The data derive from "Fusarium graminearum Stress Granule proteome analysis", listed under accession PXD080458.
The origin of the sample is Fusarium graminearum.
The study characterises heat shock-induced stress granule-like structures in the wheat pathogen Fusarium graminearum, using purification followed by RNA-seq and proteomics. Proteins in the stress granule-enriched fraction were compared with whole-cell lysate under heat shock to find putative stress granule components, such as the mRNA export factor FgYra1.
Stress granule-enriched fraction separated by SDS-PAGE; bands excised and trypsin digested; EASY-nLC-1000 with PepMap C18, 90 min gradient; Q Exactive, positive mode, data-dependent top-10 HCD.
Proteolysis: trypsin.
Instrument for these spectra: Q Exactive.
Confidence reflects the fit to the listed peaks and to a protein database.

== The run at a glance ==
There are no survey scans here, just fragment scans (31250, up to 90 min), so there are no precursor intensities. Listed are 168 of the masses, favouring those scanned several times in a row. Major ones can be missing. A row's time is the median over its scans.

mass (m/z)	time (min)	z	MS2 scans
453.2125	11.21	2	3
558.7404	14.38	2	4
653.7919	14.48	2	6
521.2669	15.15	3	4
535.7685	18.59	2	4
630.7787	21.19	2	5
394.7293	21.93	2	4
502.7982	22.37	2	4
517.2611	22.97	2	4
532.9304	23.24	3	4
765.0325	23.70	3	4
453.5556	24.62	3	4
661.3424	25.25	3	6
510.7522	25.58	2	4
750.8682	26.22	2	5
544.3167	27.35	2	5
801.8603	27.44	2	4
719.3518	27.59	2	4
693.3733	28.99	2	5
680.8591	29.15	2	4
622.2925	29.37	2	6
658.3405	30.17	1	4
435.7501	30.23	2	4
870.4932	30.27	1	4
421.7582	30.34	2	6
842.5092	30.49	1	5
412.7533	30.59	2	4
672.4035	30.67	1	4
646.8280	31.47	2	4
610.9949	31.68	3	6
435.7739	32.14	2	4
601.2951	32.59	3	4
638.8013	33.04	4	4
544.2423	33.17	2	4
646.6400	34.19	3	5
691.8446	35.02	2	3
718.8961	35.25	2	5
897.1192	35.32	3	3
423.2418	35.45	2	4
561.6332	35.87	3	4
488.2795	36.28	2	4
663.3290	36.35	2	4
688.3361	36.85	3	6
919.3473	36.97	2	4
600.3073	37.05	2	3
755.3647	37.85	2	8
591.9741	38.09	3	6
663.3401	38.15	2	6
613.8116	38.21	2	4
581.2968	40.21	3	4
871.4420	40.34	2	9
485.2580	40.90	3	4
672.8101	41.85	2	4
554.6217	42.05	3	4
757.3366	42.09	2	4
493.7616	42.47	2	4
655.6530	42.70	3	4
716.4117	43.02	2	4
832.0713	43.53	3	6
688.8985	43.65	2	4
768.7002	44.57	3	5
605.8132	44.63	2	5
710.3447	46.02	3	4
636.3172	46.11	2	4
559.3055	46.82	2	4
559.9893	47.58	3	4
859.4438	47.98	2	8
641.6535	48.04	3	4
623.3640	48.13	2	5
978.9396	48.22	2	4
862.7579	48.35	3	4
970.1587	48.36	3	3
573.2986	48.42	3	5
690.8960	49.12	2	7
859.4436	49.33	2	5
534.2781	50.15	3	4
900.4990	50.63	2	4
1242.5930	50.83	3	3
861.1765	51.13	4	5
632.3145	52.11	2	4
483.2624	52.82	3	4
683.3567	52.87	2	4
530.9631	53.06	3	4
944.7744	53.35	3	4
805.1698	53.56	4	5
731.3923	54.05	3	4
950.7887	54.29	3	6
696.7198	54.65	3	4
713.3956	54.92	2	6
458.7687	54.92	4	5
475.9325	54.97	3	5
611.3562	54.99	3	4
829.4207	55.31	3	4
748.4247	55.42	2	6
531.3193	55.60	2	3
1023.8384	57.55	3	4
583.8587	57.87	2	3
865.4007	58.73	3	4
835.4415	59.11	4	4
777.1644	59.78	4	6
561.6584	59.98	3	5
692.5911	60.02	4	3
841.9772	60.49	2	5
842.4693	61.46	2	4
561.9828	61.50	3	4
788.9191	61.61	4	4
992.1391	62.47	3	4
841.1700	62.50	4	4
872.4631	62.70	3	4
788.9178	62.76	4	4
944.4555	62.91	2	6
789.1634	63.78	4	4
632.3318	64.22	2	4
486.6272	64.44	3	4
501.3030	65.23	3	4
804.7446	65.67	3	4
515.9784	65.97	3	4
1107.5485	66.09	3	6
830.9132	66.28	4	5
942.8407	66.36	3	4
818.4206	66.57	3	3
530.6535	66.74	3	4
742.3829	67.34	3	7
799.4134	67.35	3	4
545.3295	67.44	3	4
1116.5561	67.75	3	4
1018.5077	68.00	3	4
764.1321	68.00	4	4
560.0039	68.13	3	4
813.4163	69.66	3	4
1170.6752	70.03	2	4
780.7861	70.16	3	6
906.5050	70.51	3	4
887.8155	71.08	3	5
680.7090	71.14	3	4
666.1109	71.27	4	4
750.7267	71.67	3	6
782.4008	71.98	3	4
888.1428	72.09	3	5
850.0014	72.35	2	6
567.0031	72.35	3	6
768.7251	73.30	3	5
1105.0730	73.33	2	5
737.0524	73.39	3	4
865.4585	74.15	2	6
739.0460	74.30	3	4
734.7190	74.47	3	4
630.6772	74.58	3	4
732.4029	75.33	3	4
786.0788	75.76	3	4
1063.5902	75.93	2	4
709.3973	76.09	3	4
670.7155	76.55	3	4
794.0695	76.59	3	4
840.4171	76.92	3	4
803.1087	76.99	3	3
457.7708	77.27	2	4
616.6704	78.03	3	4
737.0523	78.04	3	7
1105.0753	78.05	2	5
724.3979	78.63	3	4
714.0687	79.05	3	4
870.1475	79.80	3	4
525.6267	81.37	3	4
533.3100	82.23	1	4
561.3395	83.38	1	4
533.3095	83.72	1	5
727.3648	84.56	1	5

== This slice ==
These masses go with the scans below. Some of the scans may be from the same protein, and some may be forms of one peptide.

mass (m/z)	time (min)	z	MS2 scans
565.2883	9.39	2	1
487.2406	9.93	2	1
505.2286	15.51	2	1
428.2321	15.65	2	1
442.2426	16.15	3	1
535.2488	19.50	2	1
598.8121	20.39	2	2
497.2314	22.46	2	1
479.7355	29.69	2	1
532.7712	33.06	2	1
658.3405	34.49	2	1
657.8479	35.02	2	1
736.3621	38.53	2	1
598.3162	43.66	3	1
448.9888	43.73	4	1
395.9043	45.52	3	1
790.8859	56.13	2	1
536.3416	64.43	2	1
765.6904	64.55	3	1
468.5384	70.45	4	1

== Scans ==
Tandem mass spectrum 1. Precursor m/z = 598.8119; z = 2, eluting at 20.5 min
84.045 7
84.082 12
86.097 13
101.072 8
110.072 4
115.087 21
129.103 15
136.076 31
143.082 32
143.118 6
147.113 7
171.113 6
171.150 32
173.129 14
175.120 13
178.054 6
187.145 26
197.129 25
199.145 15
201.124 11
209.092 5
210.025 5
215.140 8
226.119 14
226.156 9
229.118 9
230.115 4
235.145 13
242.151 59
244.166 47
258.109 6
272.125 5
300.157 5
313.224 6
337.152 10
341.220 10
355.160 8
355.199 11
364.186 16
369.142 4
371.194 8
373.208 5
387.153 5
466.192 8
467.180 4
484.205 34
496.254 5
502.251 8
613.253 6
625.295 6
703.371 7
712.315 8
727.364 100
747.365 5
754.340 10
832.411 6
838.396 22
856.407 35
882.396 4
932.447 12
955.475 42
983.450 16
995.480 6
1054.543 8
Peak identities:
- y1, 147.113
- y2, 244.166
- y3, 373.208
- y4, 502.251
- y6, 727.364
- y6^2, 364.186
- y7, 856.407
- y8, 955.475
- y9, 1054.543
- b2, 143.082
- b3, 242.151
- b4, 341.220
- y1-H2O, 129.103
- y2-H2O, 226.156
- y3-H2O, 355.199
- y7-H2O, 838.396
- a2, 115.087
- a4, 313.224
- int. AV-CO, 143.118
- int. AV, 171.113
- int. VV-CO, 171.150
- int. VV, 199.145
- int. VE-CO, 201.124
- int. PQ, 226.119
- int. VE, 229.118
- int. QE-CO, 230.115
- int. QE, 258.109
- int. EPQ-H2O, 337.152
- int. EPQ, 355.160
- int. QEE-H2O, 369.142
- int. QEE, 387.153
- int. EPQE, 484.205
- imm E-H2O, 84.045
- imm K-NH3, 84.082
- imm Q, 101.072
ID: AAVVEPQEEPK - 99%
From: HMG box domain-containing protein (FUG_LOCUS541891, A0A2H3HND9, Gibberella zeae)

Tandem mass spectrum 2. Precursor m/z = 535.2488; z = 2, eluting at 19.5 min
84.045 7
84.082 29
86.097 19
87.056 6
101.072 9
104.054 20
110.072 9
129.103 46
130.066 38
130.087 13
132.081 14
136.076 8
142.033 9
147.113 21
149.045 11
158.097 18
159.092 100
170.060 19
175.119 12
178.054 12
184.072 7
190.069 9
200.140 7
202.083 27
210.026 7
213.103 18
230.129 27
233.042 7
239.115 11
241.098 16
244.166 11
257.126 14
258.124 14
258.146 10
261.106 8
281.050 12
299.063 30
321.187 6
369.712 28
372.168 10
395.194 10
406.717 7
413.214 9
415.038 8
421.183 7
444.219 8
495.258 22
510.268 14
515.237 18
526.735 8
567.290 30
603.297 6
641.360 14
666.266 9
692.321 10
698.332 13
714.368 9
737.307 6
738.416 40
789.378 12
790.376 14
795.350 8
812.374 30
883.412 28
Peak identities:
- y1, 147.113
- y3, 413.214
- y4, 510.268
- y5, 567.290
- y6, 698.332
- y7, 812.374
- y8, 883.412
- b2, 258.124
- b3, 372.168
- y1-H2O, 129.103
- y1-NH3, 130.087
- y2-H2O, 258.146
- y7-NH3, 795.350
- a2, 230.129
- precursor-NH3^2, 526.735
- int. GPHE, 421.183
- imm E-H2O, 84.045
- imm K-NH3, 84.082
- imm N, 87.056
- imm M, 104.054
- imm H, 110.072
- imm W, 159.092
ID: WANMGPHEK - 99%
From: HMG box domain-containing protein (FUG_LOCUS541891, A0A2H3HND9, Gibberella zeae)

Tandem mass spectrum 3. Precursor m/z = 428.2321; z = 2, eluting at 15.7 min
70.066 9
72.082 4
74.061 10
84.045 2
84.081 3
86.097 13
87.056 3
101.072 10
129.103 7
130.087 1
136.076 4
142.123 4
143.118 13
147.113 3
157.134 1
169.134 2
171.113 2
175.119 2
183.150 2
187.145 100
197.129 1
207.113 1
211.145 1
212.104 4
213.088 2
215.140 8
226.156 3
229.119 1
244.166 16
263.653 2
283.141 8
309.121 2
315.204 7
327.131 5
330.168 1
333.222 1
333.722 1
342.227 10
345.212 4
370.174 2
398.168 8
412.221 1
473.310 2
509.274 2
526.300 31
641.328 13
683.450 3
Peak identities:
- y1, 147.113
- y2, 244.166
- y3, 315.204
- y5, 526.300
- y5^2, 263.653
- y6, 641.328
- b2, 215.140
- b3, 330.168
- y1-H2O, 129.103
- y1-NH3, 130.087
- y2-H2O, 226.156
- y4-NH3, 412.221
- y5-NH3, 509.274
- b2-H2O, 197.129
- a1, 74.061
- a2, 187.145
- int. PN, 212.104
- int. DP, 213.088
- int. ID, 229.119
- int. PNA, 283.141
- int. DPN, 327.131
- int. DPNA, 398.168
- imm P, 70.066
- imm K-NH3, 84.081
- imm L/I, 86.097
- imm N, 87.056
ID: TIDPNAPK - 99%
From: HMG box domain-containing protein (FUG_LOCUS541891, A0A2H3HND9, Gibberella zeae)

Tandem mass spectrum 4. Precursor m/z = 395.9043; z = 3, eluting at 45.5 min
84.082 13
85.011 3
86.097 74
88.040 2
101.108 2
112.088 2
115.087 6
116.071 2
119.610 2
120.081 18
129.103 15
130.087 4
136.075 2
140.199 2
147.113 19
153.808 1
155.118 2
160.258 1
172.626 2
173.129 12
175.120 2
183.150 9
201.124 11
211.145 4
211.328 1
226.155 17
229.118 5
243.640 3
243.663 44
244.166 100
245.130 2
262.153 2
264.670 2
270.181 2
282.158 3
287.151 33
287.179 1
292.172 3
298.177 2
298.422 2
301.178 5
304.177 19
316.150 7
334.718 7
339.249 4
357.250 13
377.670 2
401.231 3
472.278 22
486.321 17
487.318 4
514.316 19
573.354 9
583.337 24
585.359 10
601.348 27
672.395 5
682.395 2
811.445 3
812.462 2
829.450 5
Peak identities:
- y1, 147.113
- y2, 244.166
- y3, 357.250
- y4, 472.278
- y5, 585.359
- y6, 672.395
- b2, 304.177
- b3, 401.231
- b4, 514.316
- b5, 601.348
- b5^2, 301.178
- y1-H2O, 129.103
- y1-NH3, 130.087
- y2-H2O, 226.155
- b2-NH3, 287.151
- b5-H2O, 583.337
- b5-H2O^2, 292.172
- b7-H2O, 811.445
- a4, 486.321
- a5, 573.354
- int. LS-CO, 173.129
- int. PL-CO, 183.150
- int. LS, 201.124
- int. PL, 211.145
- int. LD, 229.118
- int. PLS, 298.177
- int. SLD, 316.150
- imm K-NH3, 84.082
- imm L/I, 86.097
- imm D, 88.040
- imm K, 101.108
- imm R-NH3, 112.088
- imm F, 120.081
ID: FRPLSLDLPK - 90%

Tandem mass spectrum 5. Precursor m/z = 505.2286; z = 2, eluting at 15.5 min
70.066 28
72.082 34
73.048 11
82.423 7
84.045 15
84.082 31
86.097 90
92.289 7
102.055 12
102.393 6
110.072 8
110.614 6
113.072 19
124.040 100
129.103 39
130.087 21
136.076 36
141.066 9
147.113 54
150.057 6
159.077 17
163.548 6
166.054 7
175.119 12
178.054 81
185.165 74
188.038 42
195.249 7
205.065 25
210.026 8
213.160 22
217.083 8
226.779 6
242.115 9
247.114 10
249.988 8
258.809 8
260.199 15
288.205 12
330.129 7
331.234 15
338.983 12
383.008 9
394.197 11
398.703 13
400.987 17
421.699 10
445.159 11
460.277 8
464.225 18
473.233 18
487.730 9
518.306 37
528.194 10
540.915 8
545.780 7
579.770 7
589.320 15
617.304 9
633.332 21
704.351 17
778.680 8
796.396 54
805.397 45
Peak identities:
- y1, 147.113
- y2, 260.199
- y3, 331.234
- y4, 460.277
- y5, 589.320
- y6, 704.351
- y7, 805.397
- b2, 205.065
- y1-H2O, 129.103
- y1-NH3, 130.087
- y7-H2O^2, 394.197
- b2-CH4SO, 141.066
- b3-CH4SO, 242.115
- precursor-CH4SO^2, 473.233
- int. EEA, 330.129
- int. DEEA, 445.159
- imm E-H2O, 84.045
- imm K-NH3, 84.082
- imm L/I, 86.097
- imm E, 102.055
ID: GM[Oxidation]TDEEALK - 99%
From: HMG box domain-containing protein (FUG_LOCUS541891, A0A2H3HND9, Gibberella zeae)

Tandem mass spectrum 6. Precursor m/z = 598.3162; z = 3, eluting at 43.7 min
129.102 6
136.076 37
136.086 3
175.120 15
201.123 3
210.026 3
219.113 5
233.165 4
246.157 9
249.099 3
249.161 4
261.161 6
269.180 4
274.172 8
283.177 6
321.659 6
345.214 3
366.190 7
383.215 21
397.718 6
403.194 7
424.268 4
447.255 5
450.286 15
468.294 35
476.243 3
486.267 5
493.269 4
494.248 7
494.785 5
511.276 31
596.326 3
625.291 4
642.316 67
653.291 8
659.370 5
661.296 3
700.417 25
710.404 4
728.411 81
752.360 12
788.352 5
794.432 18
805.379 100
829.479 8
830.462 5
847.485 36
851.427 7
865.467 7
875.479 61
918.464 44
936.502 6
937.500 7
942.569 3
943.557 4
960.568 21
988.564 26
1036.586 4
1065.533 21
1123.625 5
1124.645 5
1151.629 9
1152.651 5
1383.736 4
Peak identities:
- y1, 175.120
- y2, 246.157
- y3, 383.215
- y4, 511.276
- y5, 642.316
- y5^2, 321.659
- y6, 805.379
- y6^2, 403.194
- y7, 918.464
- y8, 1065.533
- b4, 468.294
- b5^2, 283.177
- b6, 728.411
- b7, 875.479
- b8, 988.564
- b8^2, 494.785
- b9, 1151.629
- y3-NH3, 366.190
- y4-NH3, 494.248
- y5-NH3, 625.291
- y6-NH3, 788.352
- b4-H2O, 450.286
- b5-H2O^2, 274.172
- b6-H2O, 710.404
- b8-NH3^2, 486.267
- a6, 700.417
- a7, 847.485
- a8, 960.568
- a9, 1123.625
- int. FL-CO, 233.165
- int. FL, 261.161
- imm Y, 136.076
ID: RPLTPYFLYMQHAR - 99%
From: HMG box domain-containing protein (FUG_LOCUS541891, A0A2H3HND9, Gibberella zeae)

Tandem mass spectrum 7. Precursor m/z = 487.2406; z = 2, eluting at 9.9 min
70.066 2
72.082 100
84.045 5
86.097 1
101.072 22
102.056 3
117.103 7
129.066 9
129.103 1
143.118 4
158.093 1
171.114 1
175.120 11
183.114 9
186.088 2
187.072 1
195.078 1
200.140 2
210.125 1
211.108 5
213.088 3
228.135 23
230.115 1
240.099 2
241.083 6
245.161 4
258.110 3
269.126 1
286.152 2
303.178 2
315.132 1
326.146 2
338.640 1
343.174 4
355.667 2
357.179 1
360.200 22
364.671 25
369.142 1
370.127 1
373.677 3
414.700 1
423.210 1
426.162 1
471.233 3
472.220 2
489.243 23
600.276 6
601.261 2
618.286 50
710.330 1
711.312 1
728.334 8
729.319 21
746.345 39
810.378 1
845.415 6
Peak identities:
- y1, 175.120
- y2, 303.178
- y3, 360.200
- y4, 489.243
- y5, 618.286
- y6, 746.345
- y6^2, 373.677
- y7, 845.415
- y7^2, 423.210
- b2, 129.066
- b3, 228.135
- y1-NH3, 158.093
- y2-NH3, 286.152
- y3-NH3, 343.174
- y4-H2O, 471.233
- y4-NH3, 472.220
- y5-H2O, 600.276
- y5-NH3, 601.261
- y6-H2O, 728.334
- y6-NH3, 729.319
- y6-H2O^2, 364.671
- y7-NH3^2, 414.700
- b3-H2O, 210.125
- a2, 101.072
- a3, 200.140
- int. AV-CO, 143.118
- int. AV, 171.114
- int. GQ, 186.088
- int. EG, 187.072
- int. QE-CO, 230.115
- int. QE-H2O, 240.099
- int. QE, 258.110
- int. EGQ, 315.132
- int. VQE, 357.179
- imm V, 72.082
- imm E-H2O, 84.045
- imm E, 102.056
ID: GAVQEEGQR - 99%
From: HMG box domain-containing protein (FUG_LOCUS541891, A0A2H3HND9, Gibberella zeae)

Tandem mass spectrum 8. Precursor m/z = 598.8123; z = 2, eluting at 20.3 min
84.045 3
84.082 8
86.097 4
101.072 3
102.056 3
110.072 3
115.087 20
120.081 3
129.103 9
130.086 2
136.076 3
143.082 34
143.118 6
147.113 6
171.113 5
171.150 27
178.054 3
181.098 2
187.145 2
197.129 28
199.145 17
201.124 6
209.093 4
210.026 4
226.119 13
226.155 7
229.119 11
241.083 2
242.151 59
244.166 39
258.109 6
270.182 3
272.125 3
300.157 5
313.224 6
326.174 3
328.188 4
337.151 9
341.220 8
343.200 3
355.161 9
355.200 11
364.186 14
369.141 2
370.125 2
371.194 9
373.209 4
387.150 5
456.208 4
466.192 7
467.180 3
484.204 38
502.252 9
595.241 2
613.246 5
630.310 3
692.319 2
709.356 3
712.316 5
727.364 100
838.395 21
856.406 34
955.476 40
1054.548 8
The same precursor as scan 1 and at about the same time. Shared peaks include scan 1's y2, y3, y4, y6, y6^2, y7, y8 and y9.
Peak identities:
- y1, 147.113
- y2, 244.166
- y3, 373.209
- y4, 502.252
- y5, 630.310
- y6, 727.364
- y6^2, 364.186
- y7, 856.406
- y8, 955.476
- y9, 1054.548
- b2, 143.082
- b3, 242.151
- b4, 341.220
- y1-H2O, 129.103
- y1-NH3, 130.086
- y2-H2O, 226.155
- y3-H2O, 355.200
- y6-H2O, 709.356
- y7-H2O, 838.395
- a2, 115.087
- a4, 313.224
- int. AV-CO, 143.118
- int. AV, 171.113
- int. VV-CO, 171.150
- int. VV, 199.145
- int. VE-CO, 201.124
- int. PQ, 226.119
- int. VE, 229.119
- int. QE, 258.109
- int. AVV, 270.182
- int. VEP, 326.174
- int. VVE, 328.188
- int. EPQ-H2O, 337.151
- int. EPQ, 355.161
- int. QEE-H2O, 369.141
- int. QEE, 387.150
- int. EPQE, 484.204
- imm E-H2O, 84.045
- imm K-NH3, 84.082
- imm Q, 101.072
- imm E, 102.056
ID: AAVVEPQEEPK - 99%
From: HMG box domain-containing protein (FUG_LOCUS541891, A0A2H3HND9, Gibberella zeae)

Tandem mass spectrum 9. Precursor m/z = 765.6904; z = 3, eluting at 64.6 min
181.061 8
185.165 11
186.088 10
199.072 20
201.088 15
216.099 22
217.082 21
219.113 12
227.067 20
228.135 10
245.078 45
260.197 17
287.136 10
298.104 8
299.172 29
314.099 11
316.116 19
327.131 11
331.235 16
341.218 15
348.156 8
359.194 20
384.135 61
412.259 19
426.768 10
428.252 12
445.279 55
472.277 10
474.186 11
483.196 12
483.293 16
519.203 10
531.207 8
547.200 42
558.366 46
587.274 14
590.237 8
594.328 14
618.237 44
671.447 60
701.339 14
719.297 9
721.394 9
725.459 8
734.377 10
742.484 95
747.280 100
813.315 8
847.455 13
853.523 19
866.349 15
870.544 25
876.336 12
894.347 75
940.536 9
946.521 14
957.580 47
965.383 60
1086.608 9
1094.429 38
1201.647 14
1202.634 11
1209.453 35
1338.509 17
Peak identities:
- y2, 260.197
- y3, 331.235
- y4, 445.279
- y5, 558.366
- y6, 671.447
- y7, 742.484
- y8, 870.544
- y9, 957.580
- y11, 1201.647
- b3, 384.135
- b4, 547.200
- b5, 618.237
- b6, 747.280
- b7, 894.347
- b8, 965.383
- b8^2, 483.196
- b9, 1094.429
- b10, 1209.453
- b11, 1338.509
- y4-NH3, 428.252
- y7-NH3, 725.459
- y8-NH3, 853.523
- b7-H2O, 876.336
- a4, 519.203
- a5, 590.237
- a7, 866.349
- int. NA, 186.088
- int. ES-H2O, 199.072
- int. AE, 201.088
- int. SQ, 216.099
- int. ES, 217.082
- int. FA, 219.113
- int. ED-H2O, 227.067
- int. LN, 228.135
- int. ED, 245.078
- int. SQA, 287.136
- int. AED-H2O, 298.104
- int. LNA, 299.172
- int. AED, 316.116
- int. LLN, 341.218
- int. AEF, 348.156
- int. ALLN, 412.259
ID: DMHYAEFAEDESQALLNAIK - 99%
From: MYB DNA-binding domain-containing protein (FUG_LOCUS477407, A0A4E9EK61, Gibberella zeae)

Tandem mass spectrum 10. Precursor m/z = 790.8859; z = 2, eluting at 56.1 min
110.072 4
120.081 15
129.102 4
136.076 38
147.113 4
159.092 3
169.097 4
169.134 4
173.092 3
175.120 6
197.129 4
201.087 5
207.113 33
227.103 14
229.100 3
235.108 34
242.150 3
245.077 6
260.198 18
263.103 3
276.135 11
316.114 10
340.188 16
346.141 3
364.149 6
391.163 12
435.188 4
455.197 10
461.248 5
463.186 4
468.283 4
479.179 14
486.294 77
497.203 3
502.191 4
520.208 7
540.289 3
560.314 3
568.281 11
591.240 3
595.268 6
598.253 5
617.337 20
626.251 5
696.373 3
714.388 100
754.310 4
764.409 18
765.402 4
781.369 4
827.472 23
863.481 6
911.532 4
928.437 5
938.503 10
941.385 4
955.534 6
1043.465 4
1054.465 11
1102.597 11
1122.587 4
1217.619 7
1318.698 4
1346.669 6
Peak identities:
- y1, 147.113
- y2, 260.198
- y4, 486.294
- y5, 617.337
- y6, 714.388
- y7, 827.472
- y8, 955.534
- y9, 1102.597
- y10, 1217.619
- y11, 1346.669
- b2, 235.108
- b3, 364.149
- b4, 479.179
- b5, 626.251
- b6, 754.310
- y1-H2O, 129.102
- y4-H2O, 468.283
- y6-H2O, 696.373
- y8-NH3, 938.503
- b3-H2O, 346.141
- a2, 207.113
- a5, 598.253
- int. AE-CO, 173.092
- int. AE, 201.087
- int. PE, 227.103
- int. PM, 229.100
- int. QI, 242.150
- int. ED, 245.077
- int. DF, 263.103
- int. FQ, 276.135
- int. AED, 316.114
- int. PEL, 340.188
- int. DFQ, 391.163
- int. PMPE, 455.197
- int. AEDF, 463.186
- int. EDFQ, 520.208
- int. PMPEL, 568.281
- imm F, 120.081
- imm Y, 136.076
ID: YAEDFQIPMPELK - 99%
From: HMG box domain-containing protein (FUG_LOCUS541891, A0A2H3HND9, Gibberella zeae)

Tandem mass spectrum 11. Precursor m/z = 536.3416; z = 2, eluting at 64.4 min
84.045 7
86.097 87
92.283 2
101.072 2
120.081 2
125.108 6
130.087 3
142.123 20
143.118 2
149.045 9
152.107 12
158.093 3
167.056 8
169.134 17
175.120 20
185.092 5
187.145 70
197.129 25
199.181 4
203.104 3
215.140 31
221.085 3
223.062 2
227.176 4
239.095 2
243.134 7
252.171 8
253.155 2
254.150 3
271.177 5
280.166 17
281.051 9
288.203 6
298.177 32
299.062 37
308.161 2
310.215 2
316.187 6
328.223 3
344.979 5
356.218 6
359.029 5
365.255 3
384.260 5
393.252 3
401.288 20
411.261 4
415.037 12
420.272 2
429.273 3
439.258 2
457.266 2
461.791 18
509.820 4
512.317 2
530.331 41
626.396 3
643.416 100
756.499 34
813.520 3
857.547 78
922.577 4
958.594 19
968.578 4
Peak identities:
- y1, 175.120
- y2, 288.203
- y3, 401.288
- y4, 530.331
- y5, 643.416
- y6, 756.499
- y7, 857.547
- y8, 958.594
- b2, 215.140
- b3, 316.187
- b4, 429.273
- y1-NH3, 158.093
- y2-NH3, 271.177
- y3-NH3, 384.260
- y4-H2O, 512.317
- y7-H2O^2, 420.272
- b2-H2O, 197.129
- b3-H2O, 298.177
- b4-H2O, 411.261
- a2, 187.145
- int. TT-H2O, 185.092
- int. IL-CO, 199.181
- int. TT, 203.104
- int. IL, 227.176
- int. LE, 243.134
- int. TIL-H2O, 310.215
- int. TIL, 328.223
- int. ILE, 356.218
- int. TILE, 457.266
- imm E-H2O, 84.045
- imm L/I, 86.097
ID: LTTILELLR - 99%
From: HMG box domain-containing protein (FUG_LOCUS541891, A0A2H3HND9, Gibberella zeae)

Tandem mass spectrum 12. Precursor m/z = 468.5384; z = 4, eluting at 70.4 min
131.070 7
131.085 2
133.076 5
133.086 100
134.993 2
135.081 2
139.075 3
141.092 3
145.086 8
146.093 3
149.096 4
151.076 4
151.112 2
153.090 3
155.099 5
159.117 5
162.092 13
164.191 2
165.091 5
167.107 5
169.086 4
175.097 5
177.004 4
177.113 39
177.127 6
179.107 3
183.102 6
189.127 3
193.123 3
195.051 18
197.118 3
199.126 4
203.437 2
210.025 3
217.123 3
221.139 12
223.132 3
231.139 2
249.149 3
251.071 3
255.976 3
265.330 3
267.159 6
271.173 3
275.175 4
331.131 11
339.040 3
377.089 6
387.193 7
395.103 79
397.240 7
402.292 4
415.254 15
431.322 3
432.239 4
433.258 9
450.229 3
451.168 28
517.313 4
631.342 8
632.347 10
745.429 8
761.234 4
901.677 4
Peak identities: no assignments
ID: none found

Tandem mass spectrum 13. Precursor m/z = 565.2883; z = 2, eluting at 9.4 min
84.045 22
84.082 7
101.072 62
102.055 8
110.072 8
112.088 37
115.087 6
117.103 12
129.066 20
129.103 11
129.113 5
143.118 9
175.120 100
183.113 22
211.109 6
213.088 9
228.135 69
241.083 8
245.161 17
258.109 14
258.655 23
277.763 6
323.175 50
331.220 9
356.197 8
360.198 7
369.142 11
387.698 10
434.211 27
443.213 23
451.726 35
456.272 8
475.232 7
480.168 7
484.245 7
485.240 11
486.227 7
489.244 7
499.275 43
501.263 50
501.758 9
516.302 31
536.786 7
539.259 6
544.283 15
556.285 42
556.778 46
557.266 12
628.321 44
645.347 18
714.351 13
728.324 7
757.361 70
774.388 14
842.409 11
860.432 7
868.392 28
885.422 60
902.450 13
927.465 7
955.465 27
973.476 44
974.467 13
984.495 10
Relative to scan 7, the neutral mass is about 156.10 Da heavier. The peaks in common include that scan's b2, b3 and y1. Shifted by that mass, divided by the ion's charge: that scan's y3 to 516.302 (y4 here), y4 to 645.347 (y5 here), y5 to 774.388 (y6 here), y6 to 902.450 (y7 here), y6^2 to 451.726 (y7^2 here).
Peak identities:
- y1, 175.120
- y2, 331.220
- y4, 516.302
- y5, 645.347
- y5^2, 323.175
- y6, 774.388
- y6^2, 387.698
- y7, 902.450
- y7^2, 451.726
- y8^2, 501.263
- y9^2, 536.786
- b2, 129.066
- b3, 228.135
- b4, 356.197
- b5, 485.240
- b9, 955.465
- y4-NH3, 499.275
- y5-NH3, 628.321
- y6-NH3, 757.361
- y7-NH3, 885.422
- y7-NH3^2, 443.213
- y8-NH3, 984.495
- a2, 101.072
- a9, 927.465
- precursor-H2O^2, 556.285
- precursor-NH3^2, 556.778
- int. QE, 258.109
- imm E-H2O, 84.045
- imm E, 102.055
- imm R-NH3, 112.088
- imm R, 129.113
ID: GAVQEEGQRR - 99%
From: HMG box domain-containing protein (FUG_LOCUS541891, A0A2H3HND9, Gibberella zeae)

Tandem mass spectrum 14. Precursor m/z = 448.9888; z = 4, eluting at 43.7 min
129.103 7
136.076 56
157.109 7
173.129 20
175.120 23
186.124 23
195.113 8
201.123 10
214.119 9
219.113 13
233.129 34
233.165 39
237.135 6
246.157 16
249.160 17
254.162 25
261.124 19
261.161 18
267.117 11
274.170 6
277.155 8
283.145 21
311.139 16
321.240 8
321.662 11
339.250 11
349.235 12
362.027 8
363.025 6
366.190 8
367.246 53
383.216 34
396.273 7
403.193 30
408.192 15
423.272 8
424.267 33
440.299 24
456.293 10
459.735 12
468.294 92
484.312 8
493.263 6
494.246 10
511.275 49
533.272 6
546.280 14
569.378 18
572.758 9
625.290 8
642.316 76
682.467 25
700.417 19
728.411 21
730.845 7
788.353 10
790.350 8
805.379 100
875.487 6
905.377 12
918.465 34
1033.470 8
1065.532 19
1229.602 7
Same neutral mass as scan 6, at another charge and at about the same time. Shared peaks include scan 6's y3, y4, y5, y5^2, y6, y6^2, y7 and y8.
Peak identities:
- y1, 175.120
- y2, 246.157
- y3, 383.216
- y4, 511.275
- y5, 642.316
- y5^2, 321.662
- y6, 805.379
- y6^2, 403.193
- y7, 918.465
- y7^2, 459.735
- y8, 1065.532
- y8^2, 533.272
- y13^3, 546.280
- b2, 254.162
- b3, 367.246
- b4, 468.294
- b6, 728.411
- b7, 875.487
- y1-H2O, 157.109
- y3-NH3, 366.190
- y4-H2O, 493.263
- y4-NH3, 494.246
- y5-NH3, 625.290
- y6-NH3, 788.353
- b2-NH3, 237.135
- b3-H2O, 349.235
- b5-H2O^2, 274.170
- a3, 339.250
- a4, 440.299
- a6, 700.417
- int. PY-CO, 233.129
- int. FL-CO, 233.165
- int. LY-CO, 249.160
- int. PY, 261.124
- int. FL, 261.161
- int. LY, 277.155
- int. YF-CO, 283.145
- int. YF, 311.139
- int. PYF, 408.192
- imm Y, 136.076
ID: RPLTPYFLYMQHAR - 99%
From: HMG box domain-containing protein (FUG_LOCUS541891, A0A2H3HND9, Gibberella zeae)

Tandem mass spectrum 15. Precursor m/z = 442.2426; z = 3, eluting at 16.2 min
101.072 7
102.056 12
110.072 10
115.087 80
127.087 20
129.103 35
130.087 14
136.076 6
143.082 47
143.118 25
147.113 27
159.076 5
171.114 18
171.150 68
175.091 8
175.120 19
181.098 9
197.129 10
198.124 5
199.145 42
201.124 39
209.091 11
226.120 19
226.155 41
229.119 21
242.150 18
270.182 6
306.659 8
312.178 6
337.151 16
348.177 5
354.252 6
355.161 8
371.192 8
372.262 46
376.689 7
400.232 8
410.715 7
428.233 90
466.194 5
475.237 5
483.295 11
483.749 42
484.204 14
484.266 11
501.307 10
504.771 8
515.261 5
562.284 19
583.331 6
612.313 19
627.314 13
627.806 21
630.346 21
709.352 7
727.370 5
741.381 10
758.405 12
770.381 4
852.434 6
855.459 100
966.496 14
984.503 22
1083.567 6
Relative to scan 8, the neutral mass is about 128.10 Da heavier. Shared peaks include that scan's b2, b3 and y1. Shifted by that mass: that scan's y2 to 372.262 (y3 here), y3 to 501.307 (y4 here), y4 to 630.346 (y5 here), y5 to 758.405 (y6 here), y6 to 855.459 (y7 here).
Peak identities:
- y1, 147.113
- y3, 372.262
- y4, 501.307
- y5, 630.346
- y6, 758.405
- y7, 855.459
- y7^2, 428.233
- y8, 984.503
- y9, 1083.567
- b2, 143.082
- b3, 242.150
- y1-H2O, 129.103
- y1-NH3, 130.087
- y3-H2O, 354.252
- y4-H2O, 483.295
- y6-NH3, 741.381
- y6-NH3^2, 371.192
- y8-H2O, 966.496
- y8-H2O^2, 483.749
- a2, 115.087
- int. VV-CO, 171.150
- int. PQ-CO, 198.124
- int. VV, 199.145
- int. VE-CO, 201.124
- int. PQ, 226.120
- int. PK, 226.155
- int. VE, 229.119
- int. AVV, 270.182
- int. EPQ-H2O, 337.151
- int. EPQ, 355.161
- int. EPQE, 484.204
- imm Q, 101.072
- imm E, 102.056
ID: AAVVEPQEEPKK - 99%
From: HMG box domain-containing protein (FUG_LOCUS541891, A0A2H3HND9, Gibberella zeae)
Likely interfering peptide: LGTPDQPR [z=2] - b2 171.114, y1 175.120, y3 400.232, y4 515.261, y5 612.313, b7 709.352, y7 770.381

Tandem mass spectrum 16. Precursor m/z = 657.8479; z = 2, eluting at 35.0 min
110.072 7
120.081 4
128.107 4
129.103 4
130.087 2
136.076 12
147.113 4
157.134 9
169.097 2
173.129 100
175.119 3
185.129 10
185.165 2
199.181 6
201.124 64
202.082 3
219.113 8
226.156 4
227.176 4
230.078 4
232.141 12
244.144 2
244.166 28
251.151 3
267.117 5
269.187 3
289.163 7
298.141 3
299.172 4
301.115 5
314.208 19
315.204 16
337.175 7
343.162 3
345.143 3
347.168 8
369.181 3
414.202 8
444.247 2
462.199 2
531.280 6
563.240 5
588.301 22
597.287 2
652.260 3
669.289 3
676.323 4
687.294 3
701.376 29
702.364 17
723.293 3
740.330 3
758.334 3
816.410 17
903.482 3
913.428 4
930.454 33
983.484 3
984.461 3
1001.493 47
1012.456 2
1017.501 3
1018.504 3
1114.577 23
Peak identities:
- y1, 147.113
- y2, 244.166
- y3, 315.204
- y4, 444.247
- y5, 531.280
- y6, 588.301
- y7, 701.376
- y8, 816.410
- y9, 930.454
- y10, 1001.493
- y11, 1114.577
- b2, 201.124
- b3, 314.208
- y1-H2O, 129.103
- y1-NH3, 130.087
- y2-H2O, 226.156
- y9-NH3, 913.428
- y10-NH3, 984.461
- b6-NH3, 597.287
- a2, 173.129
- int. IA-CO, 157.134
- int. AP, 169.097
- int. IA, 185.129
- int. II-CO, 199.181
- int. ND-CO, 202.082
- int. II, 227.176
- int. ND, 230.078
- int. EAP, 298.141
- int. IAN, 299.172
- int. AND, 301.115
- int. NDL, 343.162
- int. GSEA, 345.143
- int. IAND, 414.202
ID: SIIANDLGSEAPK - 99%
From: HMG box domain-containing protein (FUG_LOCUS541891, A0A2H3HND9, Gibberella zeae)

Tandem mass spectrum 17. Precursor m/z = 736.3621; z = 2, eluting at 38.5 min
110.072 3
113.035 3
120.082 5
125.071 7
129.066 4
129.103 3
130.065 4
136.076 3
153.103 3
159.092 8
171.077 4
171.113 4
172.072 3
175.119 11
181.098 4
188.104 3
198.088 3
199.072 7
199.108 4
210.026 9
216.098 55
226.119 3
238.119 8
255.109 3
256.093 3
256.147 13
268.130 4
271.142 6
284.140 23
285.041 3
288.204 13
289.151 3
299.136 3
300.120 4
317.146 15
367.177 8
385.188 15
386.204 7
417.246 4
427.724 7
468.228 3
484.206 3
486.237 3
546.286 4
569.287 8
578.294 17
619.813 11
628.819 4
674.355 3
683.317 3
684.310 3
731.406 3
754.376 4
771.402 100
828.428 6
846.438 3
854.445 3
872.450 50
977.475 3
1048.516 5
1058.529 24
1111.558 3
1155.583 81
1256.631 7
Peak identities:
- y1, 175.119
- y2, 288.204
- y3, 417.246
- y4, 546.286
- y5, 674.355
- y6, 771.402
- y6^2, 386.204
- y7, 872.450
- y8, 1058.529
- y9, 1155.583
- y9^2, 578.294
- y10, 1256.631
- y10^2, 628.819
- b2, 216.098
- b3, 317.146
- y6-NH3, 754.376
- y7-H2O, 854.445
- y7-H2O^2, 427.724
- y9-H2O^2, 569.287
- y10-H2O^2, 619.813
- b2-H2O, 198.088
- b2-NH3, 199.072
- b3-H2O, 299.136
- b3-NH3, 300.120
- b6-H2O, 683.317
- a2, 188.104
- a3, 289.151
- int. TP-CO, 171.113
- int. TP-H2O, 181.098
- int. TP, 199.108
- int. PQ, 226.119
- int. PW-CO, 256.147
- int. PW, 284.140
- int. TPW-H2O, 367.177
- int. TPW, 385.188
- int. PQEE, 484.206
- int. TPWT, 486.237
- imm W, 159.092
ID: TNTPWTPQEELR - 99%
From: MYB DNA-binding domain-containing protein (FUG_LOCUS477407, A0A4E9EK61, Gibberella zeae)

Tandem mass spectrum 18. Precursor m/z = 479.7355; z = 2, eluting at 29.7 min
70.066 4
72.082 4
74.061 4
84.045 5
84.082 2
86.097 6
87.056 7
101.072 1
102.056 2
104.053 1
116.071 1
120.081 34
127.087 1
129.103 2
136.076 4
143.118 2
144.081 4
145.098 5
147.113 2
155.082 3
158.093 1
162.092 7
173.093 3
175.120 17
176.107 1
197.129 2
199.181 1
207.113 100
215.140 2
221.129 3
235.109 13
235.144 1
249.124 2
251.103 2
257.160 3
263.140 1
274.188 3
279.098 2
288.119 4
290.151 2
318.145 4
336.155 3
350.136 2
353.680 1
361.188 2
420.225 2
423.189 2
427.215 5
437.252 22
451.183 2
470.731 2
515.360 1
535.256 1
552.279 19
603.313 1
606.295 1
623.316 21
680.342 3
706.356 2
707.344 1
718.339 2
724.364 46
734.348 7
Peak identities:
- y1, 175.120
- y2, 274.188
- y3, 437.252
- y4, 552.279
- y5, 623.316
- y6, 724.364
- b2, 235.109
- b3, 336.155
- y1-NH3, 158.093
- y2-NH3, 257.160
- y3-NH3, 420.225
- y4-NH3, 535.256
- y5-NH3, 606.295
- y6-H2O, 706.356
- y6-NH3, 707.344
- y6-H2O^2, 353.680
- y7-H2O^2, 427.215
- b3-H2O, 318.145
- a2, 207.113
- precursor-H2O^2, 470.731
- int. TA-CO, 145.098
- int. TA-H2O, 155.082
- int. TA, 173.093
- int. FT-CO, 221.129
- int. YV-CO, 235.144
- int. FT, 249.124
- int. DY-CO, 251.103
- int. YV, 263.140
- int. DY, 279.098
- int. TAD, 288.119
- int. ADY, 350.136
- int. TADY, 451.183
- imm V, 72.082
- imm T, 74.061
- imm F, 120.081
- imm Y, 136.076
ID: SFTADYVR - 99%
From: HMG box domain-containing protein (FUG_LOCUS541891, A0A2H3HND9, Gibberella zeae)

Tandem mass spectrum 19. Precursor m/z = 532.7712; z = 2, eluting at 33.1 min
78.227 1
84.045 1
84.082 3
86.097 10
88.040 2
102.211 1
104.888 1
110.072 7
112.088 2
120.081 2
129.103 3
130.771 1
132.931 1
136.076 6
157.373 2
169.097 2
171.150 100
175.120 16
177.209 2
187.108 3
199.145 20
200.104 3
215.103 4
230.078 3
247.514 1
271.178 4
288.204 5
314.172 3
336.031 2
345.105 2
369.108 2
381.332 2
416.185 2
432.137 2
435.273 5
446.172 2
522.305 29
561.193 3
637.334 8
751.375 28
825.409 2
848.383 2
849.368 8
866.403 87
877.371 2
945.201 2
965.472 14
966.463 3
Peak identities:
- y1, 175.120
- y2, 288.204
- y3, 435.273
- y4, 522.305
- y5, 637.334
- y6, 751.375
- y7, 866.403
- y8, 965.472
- b2, 199.145
- b3, 314.172
- y2-NH3, 271.178
- a2, 171.150
- int. VD-CO, 187.108
- int. VD, 215.103
- int. DN, 230.078
- int. DND, 345.105
- int. DNDS, 432.137
- imm L/I, 86.097
- imm D, 88.040
- imm R-NH3, 112.088
- imm F, 120.081
ID: VVDNDSFLR - 99%
From: HMG box domain-containing protein (FUG_LOCUS541891, A0A2H3HND9, Gibberella zeae)

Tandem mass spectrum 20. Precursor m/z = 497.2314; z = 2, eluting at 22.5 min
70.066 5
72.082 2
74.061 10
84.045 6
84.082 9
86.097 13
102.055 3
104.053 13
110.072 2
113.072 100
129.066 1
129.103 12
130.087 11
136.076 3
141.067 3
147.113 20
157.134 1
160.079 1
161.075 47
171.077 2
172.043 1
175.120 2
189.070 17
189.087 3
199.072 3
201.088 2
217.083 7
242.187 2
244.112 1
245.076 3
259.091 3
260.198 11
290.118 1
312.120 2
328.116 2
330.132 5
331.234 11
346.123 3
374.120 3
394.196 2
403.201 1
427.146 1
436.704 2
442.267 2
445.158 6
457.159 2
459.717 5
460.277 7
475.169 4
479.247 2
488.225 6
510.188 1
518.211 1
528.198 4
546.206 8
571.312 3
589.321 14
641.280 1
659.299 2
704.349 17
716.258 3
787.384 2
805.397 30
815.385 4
Against scan 5, the neutral mass is about 15.99 Da lighter. Recurring here: scan 5's y1, y2, y3, y4, y5, y6 and y7. Shifted by that mass: that scan's b2 to 189.070.
Peak identities:
- y1, 147.113
- y2, 260.198
- y3, 331.234
- y4, 460.277
- y5, 589.321
- y6, 704.349
- y7, 805.397
- y7^2, 403.201
- b2, 189.070
- b3, 290.118
- y1-H2O, 129.103
- y1-NH3, 130.087
- y2-H2O, 242.187
- y4-H2O, 442.267
- y5-H2O, 571.312
- y7-H2O, 787.384
- y7-H2O^2, 394.196
- y8-H2O^2, 459.717
- b7-H2O, 716.258
- a2, 161.075
- precursor-H2O^2, 488.225
- int. TD-CO, 189.087
- int. TD-H2O, 199.072
- int. EA, 201.088
- int. TD, 217.083
- int. DE, 245.076
- int. EE, 259.091
- int. EEA-H2O, 312.120
- int. TDE-H2O, 328.116
- int. EEA, 330.132
- int. TDE, 346.123
- int. DEE, 374.120
- int. DEEA, 445.158
- int. TDEE, 475.169
- imm T, 74.061
- imm E-H2O, 84.045
- imm K-NH3, 84.082
- imm L/I, 86.097
- imm E, 102.055
- imm M, 104.053
ID: GMTDEEALK - 99%
From: HMG box domain-containing protein (FUG_LOCUS541891, A0A2H3HND9, Gibberella zeae)

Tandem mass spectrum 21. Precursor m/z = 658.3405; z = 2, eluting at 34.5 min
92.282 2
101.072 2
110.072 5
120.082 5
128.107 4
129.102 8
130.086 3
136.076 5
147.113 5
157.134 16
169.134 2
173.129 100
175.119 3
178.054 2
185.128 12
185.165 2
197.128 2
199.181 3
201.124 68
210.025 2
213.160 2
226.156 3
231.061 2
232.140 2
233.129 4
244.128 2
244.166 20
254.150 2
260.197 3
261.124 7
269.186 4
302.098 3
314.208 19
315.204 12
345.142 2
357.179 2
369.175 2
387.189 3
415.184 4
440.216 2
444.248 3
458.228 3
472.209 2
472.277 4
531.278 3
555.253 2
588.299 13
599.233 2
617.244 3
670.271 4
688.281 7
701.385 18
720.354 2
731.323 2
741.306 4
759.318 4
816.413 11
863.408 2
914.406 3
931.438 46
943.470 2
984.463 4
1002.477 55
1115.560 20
Compared with scan 16, the neutral mass is about 0.99 Da heavier. Recurring here: scan 16's y1, y2, y3, y4, y5, y6, y7 and y8. Moved by the same mass: that scan's y9 to 931.438, y10 to 1002.477, y11 to 1115.560.
Peak identities:
- y1, 147.113
- y2, 244.166
- y3, 315.204
- y4, 444.248
- y5, 531.278
- y6, 588.299
- y7, 701.385
- y8, 816.413
- y9, 931.438
- y10, 1002.477
- y11, 1115.560
- b2, 201.124
- b3, 314.208
- y1-H2O, 129.102
- y1-NH3, 130.086
- y2-H2O, 226.156
- y9-NH3, 914.406
- b10-NH3, 984.463
- a2, 173.129
- int. IA-CO, 157.134
- int. IA, 185.128
- int. N[Deamidated]D, 231.061
- int. AN[Deamidated]D, 302.098
- int. GSEA, 345.142
- int. LGSE, 387.189
- int. IAN[Deamidated]D, 415.184
ID: SIIAN[Deamidated]DLGSEAPK - 99%
From: HMG box domain-containing protein (FUG_LOCUS541891, A0A2H3HND9, Gibberella zeae)

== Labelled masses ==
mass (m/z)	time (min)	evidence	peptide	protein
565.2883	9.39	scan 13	GAVQEEGQRR	HMG box domain-containing protein (A0A2H3HND9)
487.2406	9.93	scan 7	GAVQEEGQR	HMG box domain-containing protein (A0A2H3HND9)
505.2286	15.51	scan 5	GM[Oxidation]TDEEALK	HMG box domain-containing protein (A0A2H3HND9)
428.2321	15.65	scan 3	TIDPNAPK	HMG box domain-containing protein (A0A2H3HND9)
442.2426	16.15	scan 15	AAVVEPQEEPKK	HMG box domain-containing protein (A0A2H3HND9)
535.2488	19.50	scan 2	WANMGPHEK	HMG box domain-containing protein (A0A2H3HND9)
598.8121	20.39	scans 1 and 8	AAVVEPQEEPK	HMG box domain-containing protein (A0A2H3HND9)
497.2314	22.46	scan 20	GMTDEEALK	HMG box domain-containing protein (A0A2H3HND9)
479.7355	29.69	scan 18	SFTADYVR	HMG box domain-containing protein (A0A2H3HND9)
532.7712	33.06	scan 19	VVDNDSFLR	HMG box domain-containing protein (A0A2H3HND9)
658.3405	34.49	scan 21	SIIAN[Deamidated]DLGSEAPK	HMG box domain-containing protein (A0A2H3HND9)
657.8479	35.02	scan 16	SIIANDLGSEAPK	HMG box domain-containing protein (A0A2H3HND9)
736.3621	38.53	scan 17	TNTPWTPQEELR	MYB DNA-binding domain-containing protein (A0A4E9EK61)
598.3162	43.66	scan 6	RPLTPYFLYMQHAR	HMG box domain-containing protein (A0A2H3HND9)
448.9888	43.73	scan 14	RPLTPYFLYMQHAR	HMG box domain-containing protein (A0A2H3HND9)
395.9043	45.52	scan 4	FRPLSLDLPK	-
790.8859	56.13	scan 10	YAEDFQIPMPELK	HMG box domain-containing protein (A0A2H3HND9)
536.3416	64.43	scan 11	LTTILELLR	HMG box domain-containing protein (A0A2H3HND9)
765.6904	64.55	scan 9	DMHYAEFAEDESQALLNAIK	MYB DNA-binding domain-containing protein (A0A4E9EK61)
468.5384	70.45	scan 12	unlabelled	-

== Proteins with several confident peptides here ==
- Scans 1, 2, 3, 5, 6, 7, 8, 10, 11, 13, 14, 15, 16, 18, 19, 20 and 21: 13 peptides of HMG box domain-containing protein (FUG_LOCUS541891, A0A2H3HND9, Gibberella zeae). These scans cover residues 62-70, 79-95, 145-198, 228-249 and 327-338 of its 347 residues.
- Scans 9 and 17: 2 peptides of MYB DNA-binding domain-containing protein (FUG_LOCUS477407, A0A4E9EK61, Gibberella zeae). These scans cover residues 168-179 and 212-231 of its 302 residues.